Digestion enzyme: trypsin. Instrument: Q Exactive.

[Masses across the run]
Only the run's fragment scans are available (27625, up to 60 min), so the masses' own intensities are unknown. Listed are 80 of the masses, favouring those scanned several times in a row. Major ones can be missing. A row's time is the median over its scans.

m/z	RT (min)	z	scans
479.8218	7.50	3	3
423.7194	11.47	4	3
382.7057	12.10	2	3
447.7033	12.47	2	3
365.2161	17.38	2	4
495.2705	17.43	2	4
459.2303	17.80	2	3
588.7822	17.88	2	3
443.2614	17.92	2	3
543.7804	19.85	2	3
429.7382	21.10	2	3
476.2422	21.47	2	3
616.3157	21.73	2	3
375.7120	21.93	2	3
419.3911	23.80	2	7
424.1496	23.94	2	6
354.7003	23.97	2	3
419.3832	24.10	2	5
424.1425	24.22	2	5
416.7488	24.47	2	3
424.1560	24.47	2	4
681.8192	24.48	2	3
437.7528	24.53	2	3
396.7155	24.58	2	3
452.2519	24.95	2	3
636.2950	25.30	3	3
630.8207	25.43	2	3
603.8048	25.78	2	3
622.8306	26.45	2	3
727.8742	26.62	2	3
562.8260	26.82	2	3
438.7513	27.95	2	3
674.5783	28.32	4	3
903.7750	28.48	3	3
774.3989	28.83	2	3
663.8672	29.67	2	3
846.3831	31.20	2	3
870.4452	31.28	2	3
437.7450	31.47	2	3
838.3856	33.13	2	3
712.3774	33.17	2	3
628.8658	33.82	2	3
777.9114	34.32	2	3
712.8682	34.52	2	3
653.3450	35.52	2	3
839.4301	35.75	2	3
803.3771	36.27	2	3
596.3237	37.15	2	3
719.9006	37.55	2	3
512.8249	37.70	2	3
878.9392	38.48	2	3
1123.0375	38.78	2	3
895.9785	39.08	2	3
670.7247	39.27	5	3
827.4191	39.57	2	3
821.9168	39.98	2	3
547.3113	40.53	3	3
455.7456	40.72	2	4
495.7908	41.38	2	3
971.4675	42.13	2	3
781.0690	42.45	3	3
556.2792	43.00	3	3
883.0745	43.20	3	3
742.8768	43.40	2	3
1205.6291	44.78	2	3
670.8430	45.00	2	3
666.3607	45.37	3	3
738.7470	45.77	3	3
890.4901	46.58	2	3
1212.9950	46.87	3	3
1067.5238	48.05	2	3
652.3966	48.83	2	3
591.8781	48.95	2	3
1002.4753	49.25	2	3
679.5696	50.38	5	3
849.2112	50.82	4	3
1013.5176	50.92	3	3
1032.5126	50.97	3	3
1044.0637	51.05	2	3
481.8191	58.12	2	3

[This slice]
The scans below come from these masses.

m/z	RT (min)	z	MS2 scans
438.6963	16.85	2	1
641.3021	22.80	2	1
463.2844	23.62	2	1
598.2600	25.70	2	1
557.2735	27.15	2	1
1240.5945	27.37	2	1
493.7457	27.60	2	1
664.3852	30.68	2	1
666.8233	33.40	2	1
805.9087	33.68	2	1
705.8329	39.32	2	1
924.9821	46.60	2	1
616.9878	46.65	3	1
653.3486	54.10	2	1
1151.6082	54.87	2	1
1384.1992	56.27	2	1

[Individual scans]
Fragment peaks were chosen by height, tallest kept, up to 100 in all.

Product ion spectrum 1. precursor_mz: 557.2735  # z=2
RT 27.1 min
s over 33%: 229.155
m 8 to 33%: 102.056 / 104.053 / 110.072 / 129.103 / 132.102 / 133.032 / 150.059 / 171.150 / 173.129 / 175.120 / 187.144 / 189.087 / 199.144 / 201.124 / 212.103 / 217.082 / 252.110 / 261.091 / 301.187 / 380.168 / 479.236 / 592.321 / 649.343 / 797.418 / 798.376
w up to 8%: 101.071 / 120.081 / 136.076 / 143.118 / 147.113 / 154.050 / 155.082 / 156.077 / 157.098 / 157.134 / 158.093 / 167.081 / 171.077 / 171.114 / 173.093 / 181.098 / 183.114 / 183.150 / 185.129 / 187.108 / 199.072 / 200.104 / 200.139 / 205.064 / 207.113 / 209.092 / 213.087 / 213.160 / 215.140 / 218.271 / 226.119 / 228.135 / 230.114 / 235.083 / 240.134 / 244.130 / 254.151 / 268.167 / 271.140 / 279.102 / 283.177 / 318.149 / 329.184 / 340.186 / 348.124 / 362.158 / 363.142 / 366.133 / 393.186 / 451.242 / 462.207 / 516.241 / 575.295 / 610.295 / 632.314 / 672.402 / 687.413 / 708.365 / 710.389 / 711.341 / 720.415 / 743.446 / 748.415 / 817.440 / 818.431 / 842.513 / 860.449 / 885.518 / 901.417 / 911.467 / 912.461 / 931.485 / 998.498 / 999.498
First choice: NHQVIGVSEM, probability 99%
Assigned peaks:
Q immonium: 101.071
E immonium: 102.056
M immonium: 104.053
H immonium: 110.072
y1: 150.059
int GVS-H2O: 226.119
b2-NH3: 235.083
int GVS: 244.130
b2: 252.110
y2-H2O: 261.091
y2: 279.102
y3-H2O: 348.124
b3-H2O: 362.158
b3-NH3: 363.142
y3: 366.133
b3: 380.168
a4: 451.242
b4-NH3: 462.207
b4: 479.236
b5-NH3: 575.295
b5: 592.321
b6-NH3: 632.314
b6: 649.343
a7: 720.415
b7: 748.415
b8-H2O: 817.440
y9: 999.498

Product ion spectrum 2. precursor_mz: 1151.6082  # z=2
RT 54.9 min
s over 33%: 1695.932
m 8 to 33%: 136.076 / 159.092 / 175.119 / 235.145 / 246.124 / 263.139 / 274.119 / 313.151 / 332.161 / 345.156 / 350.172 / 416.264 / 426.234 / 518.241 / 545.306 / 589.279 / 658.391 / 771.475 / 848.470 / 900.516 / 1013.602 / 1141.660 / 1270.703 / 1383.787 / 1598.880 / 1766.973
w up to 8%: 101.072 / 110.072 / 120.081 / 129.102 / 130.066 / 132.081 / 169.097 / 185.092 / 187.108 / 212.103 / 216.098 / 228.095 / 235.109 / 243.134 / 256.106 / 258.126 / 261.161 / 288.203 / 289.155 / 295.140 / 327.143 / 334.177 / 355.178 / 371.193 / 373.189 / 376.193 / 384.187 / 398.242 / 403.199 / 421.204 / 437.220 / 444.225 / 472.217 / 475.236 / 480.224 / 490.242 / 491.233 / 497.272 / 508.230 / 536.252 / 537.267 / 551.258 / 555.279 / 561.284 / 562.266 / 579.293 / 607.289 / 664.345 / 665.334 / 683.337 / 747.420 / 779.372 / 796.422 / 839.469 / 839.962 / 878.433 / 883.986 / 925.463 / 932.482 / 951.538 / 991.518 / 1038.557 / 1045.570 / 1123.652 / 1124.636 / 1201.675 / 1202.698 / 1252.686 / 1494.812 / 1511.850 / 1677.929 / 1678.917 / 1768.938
First choice: YVSWAPSQLEQIELLEQLR, probability 99%
Assigned peaks:
Q immonium: 101.072
Y immonium: 136.076
W immonium: 159.092
int AP: 169.097
y1: 175.119
int PS: 185.092
int VS: 187.108
int SQ: 216.098
a2: 235.145
int LE: 243.134
int SW-CO: 246.124
int SW-H2O: 256.106
int WA: 258.126
b2: 263.139
int SW: 274.119
y2: 288.203
int PSQ-H2O: 295.140
int PSQ: 313.151
int SWA-H2O: 327.143
b3-H2O: 332.161
int SWA: 345.156
b3: 350.172
int WAP: 355.178
int QLE: 371.193
int VSW: 373.189
int APSQ: 384.187
y3: 416.264
int PSQL: 426.234
int VSWA: 444.225
b4-H2O: 518.241
b4: 536.252
y4: 545.306
int PSQLE: 555.279
a5: 579.293
b5-H2O: 589.279
b5: 607.289
y5: 658.391
int PSQLEQ: 683.337
y12-H2O++: 747.420
y6: 771.475
y14-H2O++: 839.469
y14-NH3++: 839.962
y14++: 848.470
y15++: 883.986
y7: 900.516
y8: 1013.602
y9-H2O: 1123.652
y9-NH3: 1124.636
y9: 1141.660
y10-H2O: 1252.686
y10: 1270.703
y11: 1383.787
y12-NH3: 1494.812
y12: 1511.850
y13: 1598.880
y14-H2O: 1677.929
y14-NH3: 1678.917
y14: 1695.932
y15: 1766.973

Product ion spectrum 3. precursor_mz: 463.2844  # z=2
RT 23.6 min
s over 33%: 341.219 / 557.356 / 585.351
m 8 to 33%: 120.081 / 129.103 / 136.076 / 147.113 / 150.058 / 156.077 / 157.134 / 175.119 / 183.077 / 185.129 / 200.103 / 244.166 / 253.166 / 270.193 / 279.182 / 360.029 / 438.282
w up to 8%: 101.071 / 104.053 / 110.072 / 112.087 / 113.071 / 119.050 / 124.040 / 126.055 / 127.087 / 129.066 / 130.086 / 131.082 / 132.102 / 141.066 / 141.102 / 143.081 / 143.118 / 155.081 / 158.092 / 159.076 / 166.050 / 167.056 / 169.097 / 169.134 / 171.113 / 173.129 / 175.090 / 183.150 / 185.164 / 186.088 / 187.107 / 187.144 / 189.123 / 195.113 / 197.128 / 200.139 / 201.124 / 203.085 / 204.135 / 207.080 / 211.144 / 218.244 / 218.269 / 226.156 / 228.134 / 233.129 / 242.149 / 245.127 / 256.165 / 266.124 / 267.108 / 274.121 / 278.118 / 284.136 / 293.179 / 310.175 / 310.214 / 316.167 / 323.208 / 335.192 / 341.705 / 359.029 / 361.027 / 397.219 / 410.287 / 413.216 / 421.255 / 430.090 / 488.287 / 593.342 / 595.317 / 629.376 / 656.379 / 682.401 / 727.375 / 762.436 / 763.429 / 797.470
First choice: LRPAFPPK, probability 98%
Assigned peaks:
R-NH3 immonium: 112.087
F immonium: 120.081
y1-H2O: 129.103
y1-NH3: 130.086
int PA-CO: 141.102
y1: 147.113
int PA: 169.097
int PP: 195.113
y2-H2O: 226.156
y2: 244.166
int FP: 245.127
b2-NH3: 253.166
b2: 270.193
b5++: 293.179
int PAF: 316.167
y3-H2O: 323.208
y3: 341.219
b6++: 341.705
a4: 410.287
int PAFP: 413.216
b4-NH3: 421.255
b4: 438.282
y4: 488.287
a5: 557.356
b5: 585.351
y6: 656.379
b6: 682.401
b7-NH3: 762.436

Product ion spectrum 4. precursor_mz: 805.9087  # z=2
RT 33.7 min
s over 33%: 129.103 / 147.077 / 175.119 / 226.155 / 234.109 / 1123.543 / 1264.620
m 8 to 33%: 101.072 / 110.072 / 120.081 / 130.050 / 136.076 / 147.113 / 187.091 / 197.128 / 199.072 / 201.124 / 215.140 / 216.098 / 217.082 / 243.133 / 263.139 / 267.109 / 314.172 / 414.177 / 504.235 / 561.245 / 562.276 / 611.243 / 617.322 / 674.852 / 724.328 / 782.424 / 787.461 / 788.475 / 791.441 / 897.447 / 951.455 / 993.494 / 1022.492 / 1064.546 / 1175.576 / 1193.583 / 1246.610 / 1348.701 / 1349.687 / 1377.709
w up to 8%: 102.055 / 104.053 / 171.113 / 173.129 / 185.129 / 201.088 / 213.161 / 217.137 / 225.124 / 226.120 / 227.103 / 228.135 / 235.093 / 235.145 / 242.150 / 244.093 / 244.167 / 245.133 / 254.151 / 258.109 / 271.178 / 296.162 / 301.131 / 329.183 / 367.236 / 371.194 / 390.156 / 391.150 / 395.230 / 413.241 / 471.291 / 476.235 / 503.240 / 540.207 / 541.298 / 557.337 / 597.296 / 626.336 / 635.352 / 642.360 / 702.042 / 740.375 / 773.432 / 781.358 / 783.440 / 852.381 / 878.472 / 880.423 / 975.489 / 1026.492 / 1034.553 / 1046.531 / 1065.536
First choice: ELAVQIHSDAEALSQ, probability 99%
Assigned peaks:
Q immonium: 101.072
a1: 102.055
H immonium: 110.072
y1-NH3: 130.050
y1: 147.077
a2: 215.140
y2-H2O: 216.098
y2-NH3: 217.082
b2-H2O: 225.124
y2: 234.109
b2: 243.133
b3-H2O: 296.162
b3: 314.172
y3-H2O: 329.183
b4-H2O: 395.230
b4: 413.241
b5: 541.298
b11++: 597.296
b7-H2O: 773.432
b7: 791.441
b8: 878.472
b9-H2O: 975.489
b9: 993.494
b10-H2O: 1046.531
b10: 1064.546
b11-H2O: 1175.576
b11: 1193.583
b12-H2O: 1246.610
b12: 1264.620
b13: 1377.709

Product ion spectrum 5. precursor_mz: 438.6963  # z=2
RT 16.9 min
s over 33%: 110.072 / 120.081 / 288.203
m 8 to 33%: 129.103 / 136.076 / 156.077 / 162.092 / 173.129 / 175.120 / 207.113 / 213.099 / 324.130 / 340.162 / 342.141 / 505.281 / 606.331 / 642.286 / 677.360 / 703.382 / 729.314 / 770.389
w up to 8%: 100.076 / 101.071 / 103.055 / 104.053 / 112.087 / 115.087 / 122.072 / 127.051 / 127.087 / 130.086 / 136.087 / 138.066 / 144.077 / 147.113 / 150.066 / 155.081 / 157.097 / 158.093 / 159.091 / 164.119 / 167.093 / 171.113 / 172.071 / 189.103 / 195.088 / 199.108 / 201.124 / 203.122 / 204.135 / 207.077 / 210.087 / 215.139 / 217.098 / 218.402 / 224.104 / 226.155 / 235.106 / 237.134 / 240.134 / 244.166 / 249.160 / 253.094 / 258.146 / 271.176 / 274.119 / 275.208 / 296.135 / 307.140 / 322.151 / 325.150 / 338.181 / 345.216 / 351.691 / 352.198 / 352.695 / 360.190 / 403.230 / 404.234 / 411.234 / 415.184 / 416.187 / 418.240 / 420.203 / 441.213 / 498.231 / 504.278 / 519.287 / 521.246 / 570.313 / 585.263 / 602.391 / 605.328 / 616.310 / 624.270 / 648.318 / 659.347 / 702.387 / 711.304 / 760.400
First choice: FSGSGVEGH, probability 99%
Assigned peaks:
H immonium: 110.072
F immonium: 120.081
int GV-CO: 129.103
y1-H2O: 138.066
y1: 156.077
int GV: 157.097
y2-H2O: 195.088
a2: 207.113
y2: 213.099
b2-H2O: 217.098
b2: 235.106
b3-H2O: 274.119
y3-H2O: 324.130
y3: 342.141
y4: 441.213
y5: 498.231
y6: 585.263
y7-H2O: 624.270
y7: 642.286
y8-H2O: 711.304
y8: 729.314

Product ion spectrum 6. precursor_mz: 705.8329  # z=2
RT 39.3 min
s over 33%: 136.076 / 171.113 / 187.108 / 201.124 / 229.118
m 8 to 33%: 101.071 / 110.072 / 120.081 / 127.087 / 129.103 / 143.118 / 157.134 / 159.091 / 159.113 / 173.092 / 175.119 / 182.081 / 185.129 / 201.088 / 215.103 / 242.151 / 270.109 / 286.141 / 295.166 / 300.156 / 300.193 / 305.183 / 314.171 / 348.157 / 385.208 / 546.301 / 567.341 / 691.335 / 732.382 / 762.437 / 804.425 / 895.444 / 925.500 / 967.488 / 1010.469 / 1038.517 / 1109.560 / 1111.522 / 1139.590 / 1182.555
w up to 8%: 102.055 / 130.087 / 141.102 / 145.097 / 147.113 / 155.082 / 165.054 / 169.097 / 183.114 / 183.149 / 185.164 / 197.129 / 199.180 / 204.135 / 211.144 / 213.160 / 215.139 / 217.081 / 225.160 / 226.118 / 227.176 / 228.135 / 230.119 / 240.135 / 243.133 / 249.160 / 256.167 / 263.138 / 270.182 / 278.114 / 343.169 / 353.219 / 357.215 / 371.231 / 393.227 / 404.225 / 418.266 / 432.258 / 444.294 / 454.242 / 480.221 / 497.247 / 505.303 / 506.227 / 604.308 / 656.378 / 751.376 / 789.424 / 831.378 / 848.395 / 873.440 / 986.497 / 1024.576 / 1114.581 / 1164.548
First choice: DIATDYWNSGIR, probability 90%
Assigned peaks:
Y immonium: 136.076
W immonium: 159.091
y1: 175.119
a2: 201.124
b2: 229.118
b3: 300.156
y4: 432.258
y5: 546.301
y6: 732.382
y7: 895.444
y8: 1010.469
y9: 1111.522
y10-H2O: 1164.548
y10: 1182.555
Likely also present: VAVDVYGSLSLTGK [z=2] - y1 147.113, b2 171.113, y2 204.135, b3 270.182, y3 305.183, b4 385.208, y4 418.266, y5 505.303, y8 762.437, y9 925.500, y11 1139.590

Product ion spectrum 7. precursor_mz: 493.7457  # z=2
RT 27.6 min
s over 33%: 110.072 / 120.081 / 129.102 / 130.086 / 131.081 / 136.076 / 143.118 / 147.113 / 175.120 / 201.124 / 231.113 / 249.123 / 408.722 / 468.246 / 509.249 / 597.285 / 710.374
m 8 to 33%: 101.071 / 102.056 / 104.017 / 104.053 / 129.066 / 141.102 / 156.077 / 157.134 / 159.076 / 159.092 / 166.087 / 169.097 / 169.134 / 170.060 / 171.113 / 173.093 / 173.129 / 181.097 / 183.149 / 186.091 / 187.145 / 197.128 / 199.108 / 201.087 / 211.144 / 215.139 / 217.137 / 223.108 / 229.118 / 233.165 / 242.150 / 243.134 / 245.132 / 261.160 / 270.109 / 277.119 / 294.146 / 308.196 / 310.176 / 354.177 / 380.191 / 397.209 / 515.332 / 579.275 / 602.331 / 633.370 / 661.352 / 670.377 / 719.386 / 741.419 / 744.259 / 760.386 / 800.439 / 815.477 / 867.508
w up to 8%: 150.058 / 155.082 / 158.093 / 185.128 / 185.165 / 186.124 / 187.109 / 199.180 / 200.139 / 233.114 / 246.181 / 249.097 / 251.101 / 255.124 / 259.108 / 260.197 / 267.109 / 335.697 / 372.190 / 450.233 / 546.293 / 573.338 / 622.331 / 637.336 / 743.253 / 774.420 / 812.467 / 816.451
First choice: EFLEASYK, probability 99%
Assigned peaks:
a1: 102.056
F immonium: 120.081
y1-H2O: 129.102
y1-NH3: 130.086
Y immonium: 136.076
y1: 147.113
a2: 249.123
b2-H2O: 259.108
b2: 277.119
y2: 310.176
b3-H2O: 372.190
y3: 397.209
y4-H2O: 450.233
y4: 468.246
y5-H2O: 579.275
y5: 597.285
y6: 710.374

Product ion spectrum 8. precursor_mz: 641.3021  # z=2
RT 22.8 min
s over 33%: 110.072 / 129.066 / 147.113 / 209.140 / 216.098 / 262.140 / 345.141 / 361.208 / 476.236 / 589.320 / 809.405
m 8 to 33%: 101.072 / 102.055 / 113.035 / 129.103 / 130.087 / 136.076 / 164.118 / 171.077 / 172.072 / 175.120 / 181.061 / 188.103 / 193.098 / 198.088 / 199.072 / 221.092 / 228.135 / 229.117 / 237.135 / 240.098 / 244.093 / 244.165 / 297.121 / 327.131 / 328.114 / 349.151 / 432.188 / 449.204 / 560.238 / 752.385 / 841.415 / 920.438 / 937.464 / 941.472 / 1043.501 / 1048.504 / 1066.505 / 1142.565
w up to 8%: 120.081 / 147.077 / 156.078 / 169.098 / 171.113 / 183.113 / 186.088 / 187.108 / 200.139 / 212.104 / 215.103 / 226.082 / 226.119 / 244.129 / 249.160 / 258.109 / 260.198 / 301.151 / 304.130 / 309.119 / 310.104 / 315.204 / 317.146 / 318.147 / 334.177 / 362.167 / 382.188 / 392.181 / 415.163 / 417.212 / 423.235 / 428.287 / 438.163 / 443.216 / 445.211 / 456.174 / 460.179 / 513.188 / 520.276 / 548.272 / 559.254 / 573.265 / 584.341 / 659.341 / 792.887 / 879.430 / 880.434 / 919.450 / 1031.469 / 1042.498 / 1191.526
First choice: TNEQGYIDVDK, probability 99%
Assigned peaks:
Q immonium: 101.072
E immonium: 102.055
y1-H2O: 129.103
y1-NH3: 130.087
Y immonium: 136.076
y1: 147.113
int QG: 186.088
int DV-CO: 187.108
a2: 188.103
int GY-CO: 193.098
b2-H2O: 198.088
b2-NH3: 199.072
int DV: 215.103
b2: 216.098
int GY: 221.092
int NE-H2O: 226.082
int ID: 229.117
int EQ-H2O: 240.098
int NE: 244.093
y2-H2O: 244.129
int EQ: 258.109
y2: 262.140
a3: 317.146
b3-H2O: 327.131
b3-NH3: 328.114
int GYI: 334.177
b3: 345.141
int QGY: 349.151
y3: 361.208
int YID: 392.181
int IDVD: 443.216
int GYID: 449.204
b4-NH3: 456.174
y4: 476.236
y5: 589.320
y6: 752.385
y7: 809.405
y8-H2O: 919.450
y8-NH3: 920.438
y8: 937.464
y9-H2O: 1048.504
y9: 1066.505

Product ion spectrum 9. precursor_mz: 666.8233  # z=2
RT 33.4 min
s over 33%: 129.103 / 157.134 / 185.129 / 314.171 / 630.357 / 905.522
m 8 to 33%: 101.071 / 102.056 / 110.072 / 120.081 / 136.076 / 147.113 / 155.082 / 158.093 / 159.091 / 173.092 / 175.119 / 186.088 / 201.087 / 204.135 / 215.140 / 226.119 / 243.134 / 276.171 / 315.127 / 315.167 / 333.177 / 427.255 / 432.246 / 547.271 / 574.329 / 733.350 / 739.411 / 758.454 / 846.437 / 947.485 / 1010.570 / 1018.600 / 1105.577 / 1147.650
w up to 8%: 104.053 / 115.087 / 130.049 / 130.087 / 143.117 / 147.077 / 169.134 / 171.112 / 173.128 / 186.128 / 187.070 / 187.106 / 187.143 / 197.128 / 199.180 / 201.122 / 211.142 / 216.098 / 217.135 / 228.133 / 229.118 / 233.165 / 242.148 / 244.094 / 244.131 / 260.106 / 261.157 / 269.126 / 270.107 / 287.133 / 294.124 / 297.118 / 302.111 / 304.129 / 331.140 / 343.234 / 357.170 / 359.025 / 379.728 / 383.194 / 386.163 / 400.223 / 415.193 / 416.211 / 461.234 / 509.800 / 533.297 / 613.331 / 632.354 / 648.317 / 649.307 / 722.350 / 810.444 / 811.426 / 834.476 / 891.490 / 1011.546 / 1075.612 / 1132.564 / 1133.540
First choice: AENATLWDVEGK, probability 90%
Assigned peaks:
E immonium: 102.056
y1-H2O: 129.103
y1-NH3: 130.087
y1: 147.113
W immonium: 159.091
a2: 173.092
y2-NH3: 187.106
b2: 201.087
y2: 204.135
a3: 287.133
b3-H2O: 297.118
b3: 315.127
y3-H2O: 315.167
y3: 333.177
b4: 386.163
y4: 432.246
y5: 547.271
y6: 733.350
y7: 846.437
y8: 947.485
y10: 1132.564
Likely also present: ALELFKPGTSIR [z=2] - y1 175.119, b2 185.129, b3 314.171, b4 427.255, y6 630.357, y7 758.454, y8 905.522, y9 1018.600, y10 1147.650

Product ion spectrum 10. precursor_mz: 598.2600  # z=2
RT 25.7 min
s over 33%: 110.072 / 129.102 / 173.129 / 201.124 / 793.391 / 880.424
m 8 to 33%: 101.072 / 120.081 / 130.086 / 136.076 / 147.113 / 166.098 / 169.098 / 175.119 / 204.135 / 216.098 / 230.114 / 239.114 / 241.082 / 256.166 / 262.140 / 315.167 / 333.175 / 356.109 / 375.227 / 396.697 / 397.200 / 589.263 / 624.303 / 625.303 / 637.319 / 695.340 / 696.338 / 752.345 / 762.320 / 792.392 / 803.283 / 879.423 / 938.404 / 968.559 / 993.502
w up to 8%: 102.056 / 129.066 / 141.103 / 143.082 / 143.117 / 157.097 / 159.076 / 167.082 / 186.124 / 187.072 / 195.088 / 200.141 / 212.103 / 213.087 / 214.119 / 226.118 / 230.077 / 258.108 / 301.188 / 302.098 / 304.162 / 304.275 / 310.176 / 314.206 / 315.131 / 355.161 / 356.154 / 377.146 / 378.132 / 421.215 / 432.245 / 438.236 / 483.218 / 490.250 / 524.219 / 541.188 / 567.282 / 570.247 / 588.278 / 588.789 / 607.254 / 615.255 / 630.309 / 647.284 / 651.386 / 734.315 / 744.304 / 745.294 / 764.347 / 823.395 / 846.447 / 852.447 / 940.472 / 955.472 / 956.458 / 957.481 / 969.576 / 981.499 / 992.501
First choice: QEDADFDIDK, probability 99%
Assigned peaks:
a1: 101.072
E immonium: 102.056
F immonium: 120.081
y1-H2O: 129.102
y1-NH3: 130.086
y1: 147.113
a2: 230.114
b2-NH3: 241.082
b2: 258.108
y2: 262.140
int DAD: 302.098
b3-NH3: 356.109
y3: 375.227
int DFD: 378.132
y4: 490.250
b5-H2O: 541.188
y5: 637.319
y6: 752.345
b7-H2O: 803.283
y8: 938.404
Likely also present: SLISPAGEQYK [z=2] - b2 201.124, y2 310.176, b3 314.206, y3 438.236, y5 624.303, y6 695.340, y7 792.392, y8 879.423, y9 992.501

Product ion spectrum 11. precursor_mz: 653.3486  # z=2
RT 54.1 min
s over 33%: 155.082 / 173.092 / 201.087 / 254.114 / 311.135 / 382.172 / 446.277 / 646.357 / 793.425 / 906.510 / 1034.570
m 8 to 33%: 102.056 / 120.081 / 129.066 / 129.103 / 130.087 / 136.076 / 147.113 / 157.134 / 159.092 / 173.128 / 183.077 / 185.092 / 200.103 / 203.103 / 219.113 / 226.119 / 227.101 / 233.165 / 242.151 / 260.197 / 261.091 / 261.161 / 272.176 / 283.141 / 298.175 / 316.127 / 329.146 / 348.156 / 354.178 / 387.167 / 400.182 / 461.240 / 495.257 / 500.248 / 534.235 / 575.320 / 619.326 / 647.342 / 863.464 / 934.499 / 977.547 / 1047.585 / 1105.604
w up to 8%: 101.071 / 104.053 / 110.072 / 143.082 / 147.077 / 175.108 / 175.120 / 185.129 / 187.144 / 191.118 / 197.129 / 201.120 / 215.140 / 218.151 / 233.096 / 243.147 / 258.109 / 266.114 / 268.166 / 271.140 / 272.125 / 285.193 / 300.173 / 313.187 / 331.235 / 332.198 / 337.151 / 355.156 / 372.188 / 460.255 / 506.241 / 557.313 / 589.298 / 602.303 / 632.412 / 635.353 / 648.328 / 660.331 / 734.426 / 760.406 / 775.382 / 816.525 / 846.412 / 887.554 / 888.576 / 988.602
First choice: EAAGALFAEWLK, probability 99%
Assigned peaks:
int AG-CO: 101.071
a1: 102.056
F immonium: 120.081
int AG: 129.066
y1-H2O: 129.103
y1-NH3: 130.087
int AA: 143.082
y1: 147.113
int AL-CO: 157.134
W immonium: 159.092
a2: 173.092
b2-H2O: 183.077
int AL: 185.129
int FA-CO: 191.118
int AAG: 200.103
b2: 201.087
int FA: 219.113
int LF-CO: 233.165
int GAL: 242.151
b3-H2O: 254.114
y2: 260.197
int LF: 261.161
int AAGA: 271.140
b3: 272.125
int WL-CO: 272.176
int WL: 300.173
b4-H2O: 311.135
int AGAL: 313.187
int EW: 316.127
b4: 329.146
int ALF: 332.198
int FAE: 348.156
a5: 372.188
b5-H2O: 382.172
int AEW: 387.167
b5: 400.182
y3: 446.277
int LFAE: 461.240
b6-H2O: 495.257
int AEWL: 500.248
int FAEW: 534.235
y4-H2O: 557.313
y4: 575.320
y5: 646.357
b7: 660.331
y6: 793.425
y7: 906.510
y8: 977.547
y9: 1034.570
y10: 1105.604

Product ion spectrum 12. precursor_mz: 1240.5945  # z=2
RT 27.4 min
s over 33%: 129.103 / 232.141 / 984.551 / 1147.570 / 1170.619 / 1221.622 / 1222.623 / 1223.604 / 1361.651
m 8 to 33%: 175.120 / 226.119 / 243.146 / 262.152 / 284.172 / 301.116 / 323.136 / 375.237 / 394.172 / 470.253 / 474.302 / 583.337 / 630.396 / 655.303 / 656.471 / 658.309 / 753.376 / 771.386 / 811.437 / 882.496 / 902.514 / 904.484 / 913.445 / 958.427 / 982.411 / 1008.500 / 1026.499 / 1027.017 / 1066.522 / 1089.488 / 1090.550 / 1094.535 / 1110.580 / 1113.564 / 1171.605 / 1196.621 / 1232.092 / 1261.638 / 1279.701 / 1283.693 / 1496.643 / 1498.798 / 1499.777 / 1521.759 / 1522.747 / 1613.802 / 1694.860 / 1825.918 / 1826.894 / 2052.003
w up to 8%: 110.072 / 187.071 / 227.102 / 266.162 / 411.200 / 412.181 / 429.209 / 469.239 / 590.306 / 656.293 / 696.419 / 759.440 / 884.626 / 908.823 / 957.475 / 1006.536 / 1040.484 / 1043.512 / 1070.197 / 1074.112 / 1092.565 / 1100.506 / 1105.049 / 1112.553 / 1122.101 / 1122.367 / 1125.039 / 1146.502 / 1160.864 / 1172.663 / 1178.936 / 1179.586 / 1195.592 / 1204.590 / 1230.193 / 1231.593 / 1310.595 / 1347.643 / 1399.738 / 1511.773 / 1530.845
First choice: ADNKPEPDDSQLGEPQEGVVISR, probability 90%
Assigned peaks:
y1: 175.120
b2: 187.071
y2: 262.152
b3: 301.116
y3: 375.237
b4-H2O: 411.200
b4-NH3: 412.181
b4: 429.209
int NKPE: 469.239
y4: 474.302
y6: 630.396
b6: 655.303
int PDDSQL: 656.293
y7: 759.440
y17++: 913.445
b9: 982.411
y9: 984.551
y19++: 1026.499
y20++: 1090.550
y21++: 1147.570
y11: 1170.619
precursor-H2O++: 1231.593
precursor-NH3++: 1232.092
y12: 1283.693
b12: 1310.595
b14: 1496.643
y14: 1498.798
y15: 1613.802
y17: 1825.918
y19: 2052.003

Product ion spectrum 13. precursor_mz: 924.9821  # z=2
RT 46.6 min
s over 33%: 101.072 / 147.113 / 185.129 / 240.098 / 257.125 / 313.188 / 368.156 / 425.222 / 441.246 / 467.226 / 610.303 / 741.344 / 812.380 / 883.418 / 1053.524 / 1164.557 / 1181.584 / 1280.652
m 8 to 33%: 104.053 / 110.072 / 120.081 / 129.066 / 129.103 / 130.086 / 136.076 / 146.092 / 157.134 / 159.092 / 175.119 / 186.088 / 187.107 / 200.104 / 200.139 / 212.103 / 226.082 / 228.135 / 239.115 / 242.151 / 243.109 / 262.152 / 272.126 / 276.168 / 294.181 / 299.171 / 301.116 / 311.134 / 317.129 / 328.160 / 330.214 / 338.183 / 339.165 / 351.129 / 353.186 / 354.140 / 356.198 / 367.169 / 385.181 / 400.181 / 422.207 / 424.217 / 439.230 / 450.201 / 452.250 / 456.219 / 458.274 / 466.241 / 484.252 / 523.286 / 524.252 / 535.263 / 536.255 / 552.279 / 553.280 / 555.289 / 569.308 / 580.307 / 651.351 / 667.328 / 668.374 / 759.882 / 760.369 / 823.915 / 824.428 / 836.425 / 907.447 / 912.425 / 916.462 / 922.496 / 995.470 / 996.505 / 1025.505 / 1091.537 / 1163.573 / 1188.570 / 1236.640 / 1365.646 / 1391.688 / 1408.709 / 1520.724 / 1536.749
First choice: LAQQQVQGLAAMGQMFK, probability 99%
Assigned peaks:
Q immonium: 101.072
M immonium: 104.053
F immonium: 120.081
y1-H2O: 129.103
y1-NH3: 130.086
y1: 147.113
a2: 157.134
b2: 185.129
int QG: 186.088
int AQ: 200.104
int QV-CO: 200.139
int QV: 228.135
int GLA: 242.151
int QQ: 257.125
y2: 294.181
int QGL: 299.171
b3: 313.188
int MGQ: 317.129
int AQQ: 328.160
int QQQ: 385.181
b4-NH3: 424.217
y3: 425.222
b4: 441.246
int AQQQ: 456.219
y4-NH3: 536.255
b5-NH3: 552.279
y4: 553.280
b5: 569.308
y5: 610.303
b6-NH3: 651.351
b6: 668.374
y6: 741.344
y14-NH3++: 760.369
y7: 812.380
b8-NH3: 836.425
y8: 883.418
precursor-NH3++: 916.462
y9: 996.505
y10: 1053.524
y11-NH3: 1164.557
y11: 1181.584
y12: 1280.652
y13-NH3: 1391.688
y13: 1408.709
Likely also present: QNQLEQLAEQYDELK [z=2] - b2 243.109, b4 484.252, y5 667.328, y8 995.470, y11 1365.646

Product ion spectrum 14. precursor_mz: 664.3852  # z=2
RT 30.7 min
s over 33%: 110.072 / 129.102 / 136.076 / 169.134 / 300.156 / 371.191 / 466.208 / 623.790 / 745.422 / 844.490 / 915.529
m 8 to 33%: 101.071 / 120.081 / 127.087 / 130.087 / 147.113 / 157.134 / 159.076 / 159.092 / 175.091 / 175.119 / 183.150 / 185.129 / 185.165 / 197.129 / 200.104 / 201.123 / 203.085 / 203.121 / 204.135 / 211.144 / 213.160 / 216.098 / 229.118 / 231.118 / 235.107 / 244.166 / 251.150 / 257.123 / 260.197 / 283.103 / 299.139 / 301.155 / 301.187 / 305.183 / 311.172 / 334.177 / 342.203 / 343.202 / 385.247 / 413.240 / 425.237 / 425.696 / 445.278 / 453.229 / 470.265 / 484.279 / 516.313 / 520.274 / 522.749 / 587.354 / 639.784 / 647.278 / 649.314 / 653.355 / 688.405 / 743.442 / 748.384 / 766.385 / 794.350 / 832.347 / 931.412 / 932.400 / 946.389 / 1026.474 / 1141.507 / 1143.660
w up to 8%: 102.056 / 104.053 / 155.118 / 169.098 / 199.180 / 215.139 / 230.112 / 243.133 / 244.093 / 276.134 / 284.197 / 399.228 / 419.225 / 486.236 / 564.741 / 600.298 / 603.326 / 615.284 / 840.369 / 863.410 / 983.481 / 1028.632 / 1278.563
First choice: IADLAVGTAAGQIK, probability 99%
Assigned peaks:
Q immonium: 101.071
y1-H2O: 129.102
y1-NH3: 130.087
y1: 147.113
a2: 157.134
b2: 185.129
int AAG: 200.104
int GTA: 230.112
int AGQ: 257.123
y2: 260.197
int LAV: 284.197
b3: 300.156
int ADLA: 371.191
a4: 385.247
int DLAV: 399.228
b4: 413.240
y4: 445.278
b5: 484.279
y5: 516.313
y6: 587.354
y7: 688.405
y8: 745.422
y9: 844.490
y10: 915.529

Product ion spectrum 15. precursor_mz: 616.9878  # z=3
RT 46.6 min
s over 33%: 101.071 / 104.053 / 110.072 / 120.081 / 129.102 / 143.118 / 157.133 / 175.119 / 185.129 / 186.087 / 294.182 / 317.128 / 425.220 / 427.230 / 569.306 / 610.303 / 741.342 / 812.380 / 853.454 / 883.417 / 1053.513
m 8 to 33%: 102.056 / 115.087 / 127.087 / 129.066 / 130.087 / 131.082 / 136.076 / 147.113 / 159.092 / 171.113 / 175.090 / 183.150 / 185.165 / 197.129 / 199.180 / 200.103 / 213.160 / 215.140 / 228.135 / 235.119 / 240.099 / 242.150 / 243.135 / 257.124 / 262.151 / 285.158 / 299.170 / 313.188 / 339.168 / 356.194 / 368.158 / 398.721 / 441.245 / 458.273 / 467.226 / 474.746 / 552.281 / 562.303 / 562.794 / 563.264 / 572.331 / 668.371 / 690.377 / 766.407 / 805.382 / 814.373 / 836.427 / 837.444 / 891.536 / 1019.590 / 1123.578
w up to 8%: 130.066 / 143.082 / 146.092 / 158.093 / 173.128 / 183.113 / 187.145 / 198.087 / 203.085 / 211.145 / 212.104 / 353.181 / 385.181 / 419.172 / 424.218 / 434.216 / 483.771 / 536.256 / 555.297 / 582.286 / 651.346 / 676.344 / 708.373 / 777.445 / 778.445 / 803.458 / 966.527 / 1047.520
The same neutral mass as scan 13, at another charge and at about the same time. The peaks in common include that scan's y1, y2, y3, y5, y6, y7, y8 and y10.
First choice: LAQQQVQGLAAMGQMFK, probability 99%
Assigned peaks:
Q immonium: 101.071
M immonium: 104.053
int AA-CO: 115.087
F immonium: 120.081
y1-H2O: 129.102
y1-NH3: 130.087
int AA: 143.082
int GL-CO: 143.118
y1: 147.113
a2: 157.133
int QG-CO: 158.093
int GL: 171.113
int AM-CO: 175.090
b2: 185.129
int QG: 186.087
int AQ: 200.103
int AM: 203.085
int QV: 228.135
int GLA: 242.150
int QQ: 257.124
int VQG: 285.158
y2: 294.182
int QGL: 299.170
b3: 313.188
int MGQ: 317.128
int QQV: 356.194
int QQQ: 385.181
b4-NH3: 424.218
y3: 425.220
b4: 441.245
y4-NH3: 536.256
b5-NH3: 552.281
b5: 569.306
y5: 610.303
b6-NH3: 651.346
b6: 668.371
y6: 741.342
y7: 812.380
b8-NH3: 836.427
b8: 853.454
y8: 883.417
b9: 966.527
y10: 1053.513

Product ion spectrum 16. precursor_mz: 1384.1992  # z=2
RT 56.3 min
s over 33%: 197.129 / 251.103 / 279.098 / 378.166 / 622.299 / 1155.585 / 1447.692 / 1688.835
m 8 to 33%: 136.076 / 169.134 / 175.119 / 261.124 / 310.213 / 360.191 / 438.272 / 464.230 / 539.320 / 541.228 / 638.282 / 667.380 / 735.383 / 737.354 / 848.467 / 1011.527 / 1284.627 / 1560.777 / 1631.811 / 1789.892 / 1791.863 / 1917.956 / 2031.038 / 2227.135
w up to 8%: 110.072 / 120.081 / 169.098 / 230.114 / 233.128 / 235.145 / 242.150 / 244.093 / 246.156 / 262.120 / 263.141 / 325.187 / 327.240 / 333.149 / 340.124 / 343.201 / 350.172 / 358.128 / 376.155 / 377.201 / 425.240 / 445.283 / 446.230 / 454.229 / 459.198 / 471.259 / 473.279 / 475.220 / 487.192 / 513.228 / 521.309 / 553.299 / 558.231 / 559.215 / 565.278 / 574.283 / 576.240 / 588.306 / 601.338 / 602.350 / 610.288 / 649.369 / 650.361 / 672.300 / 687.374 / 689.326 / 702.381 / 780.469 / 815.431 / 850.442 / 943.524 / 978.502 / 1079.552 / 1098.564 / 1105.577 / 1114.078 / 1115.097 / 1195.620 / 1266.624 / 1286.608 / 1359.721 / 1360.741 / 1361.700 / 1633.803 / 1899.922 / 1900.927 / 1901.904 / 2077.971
First choice: DYVYPVLQTGALYEGSYLLGTSMAR, probability 90%
Assigned peaks:
Y immonium: 136.076
int PV-CO: 169.134
y1: 175.119
int PV: 197.129
int QT: 230.114
int YP-CO: 233.128
int YV-CO: 235.145
int LQ: 242.150
y2: 246.156
a2: 251.103
int YP: 261.124
int YV: 263.141
b2: 279.098
int PVL: 310.213
int LQT-H2O: 325.187
int LQT: 343.201
a3: 350.172
int VYP: 360.191
y3: 377.201
b3: 378.166
int PVLQ: 438.272
y4: 464.230
int YPVL: 473.279
int PVLQT: 539.320
b4: 541.228
y5: 565.278
a5: 610.288
y6: 622.299
b5: 638.282
y7: 735.383
b6: 737.354
y8: 848.467
b7: 850.442
b8: 978.502
y9: 1011.527
b9: 1079.552
y10: 1098.564
y21++: 1114.078
y11: 1155.585
y22++: 1195.620
y12-H2O: 1266.624
y12: 1284.627
y13: 1447.692
y14: 1560.777
y15: 1631.811
y16: 1688.835
y17: 1789.892
y18-H2O: 1899.922
y18-NH3: 1900.927
b17-H2O: 1901.904
y18: 1917.956
y19: 2031.038
y21: 2227.135

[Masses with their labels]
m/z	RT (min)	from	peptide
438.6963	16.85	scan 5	FSGSGVEGH
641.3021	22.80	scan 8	TNEQGYIDVDK
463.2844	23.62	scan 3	LRPAFPPK
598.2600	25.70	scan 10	QEDADFDIDK
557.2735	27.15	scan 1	NHQVIGVSEM
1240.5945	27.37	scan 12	ADNKPEPDDSQLGEPQEGVVISR
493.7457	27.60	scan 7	EFLEASYK
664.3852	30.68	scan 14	IADLAVGTAAGQIK
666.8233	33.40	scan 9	AENATLWDVEGK
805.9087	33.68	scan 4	ELAVQIHSDAEALSQ
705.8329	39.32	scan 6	DIATDYWNSGIR
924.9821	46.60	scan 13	LAQQQVQGLAAMGQMFK
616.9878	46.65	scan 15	LAQQQVQGLAAMGQMFK
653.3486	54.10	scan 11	EAAGALFAEWLK
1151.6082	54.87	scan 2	YVSWAPSQLEQIELLEQLR
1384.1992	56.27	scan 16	DYVYPVLQTGALYEGSYLLGTSMAR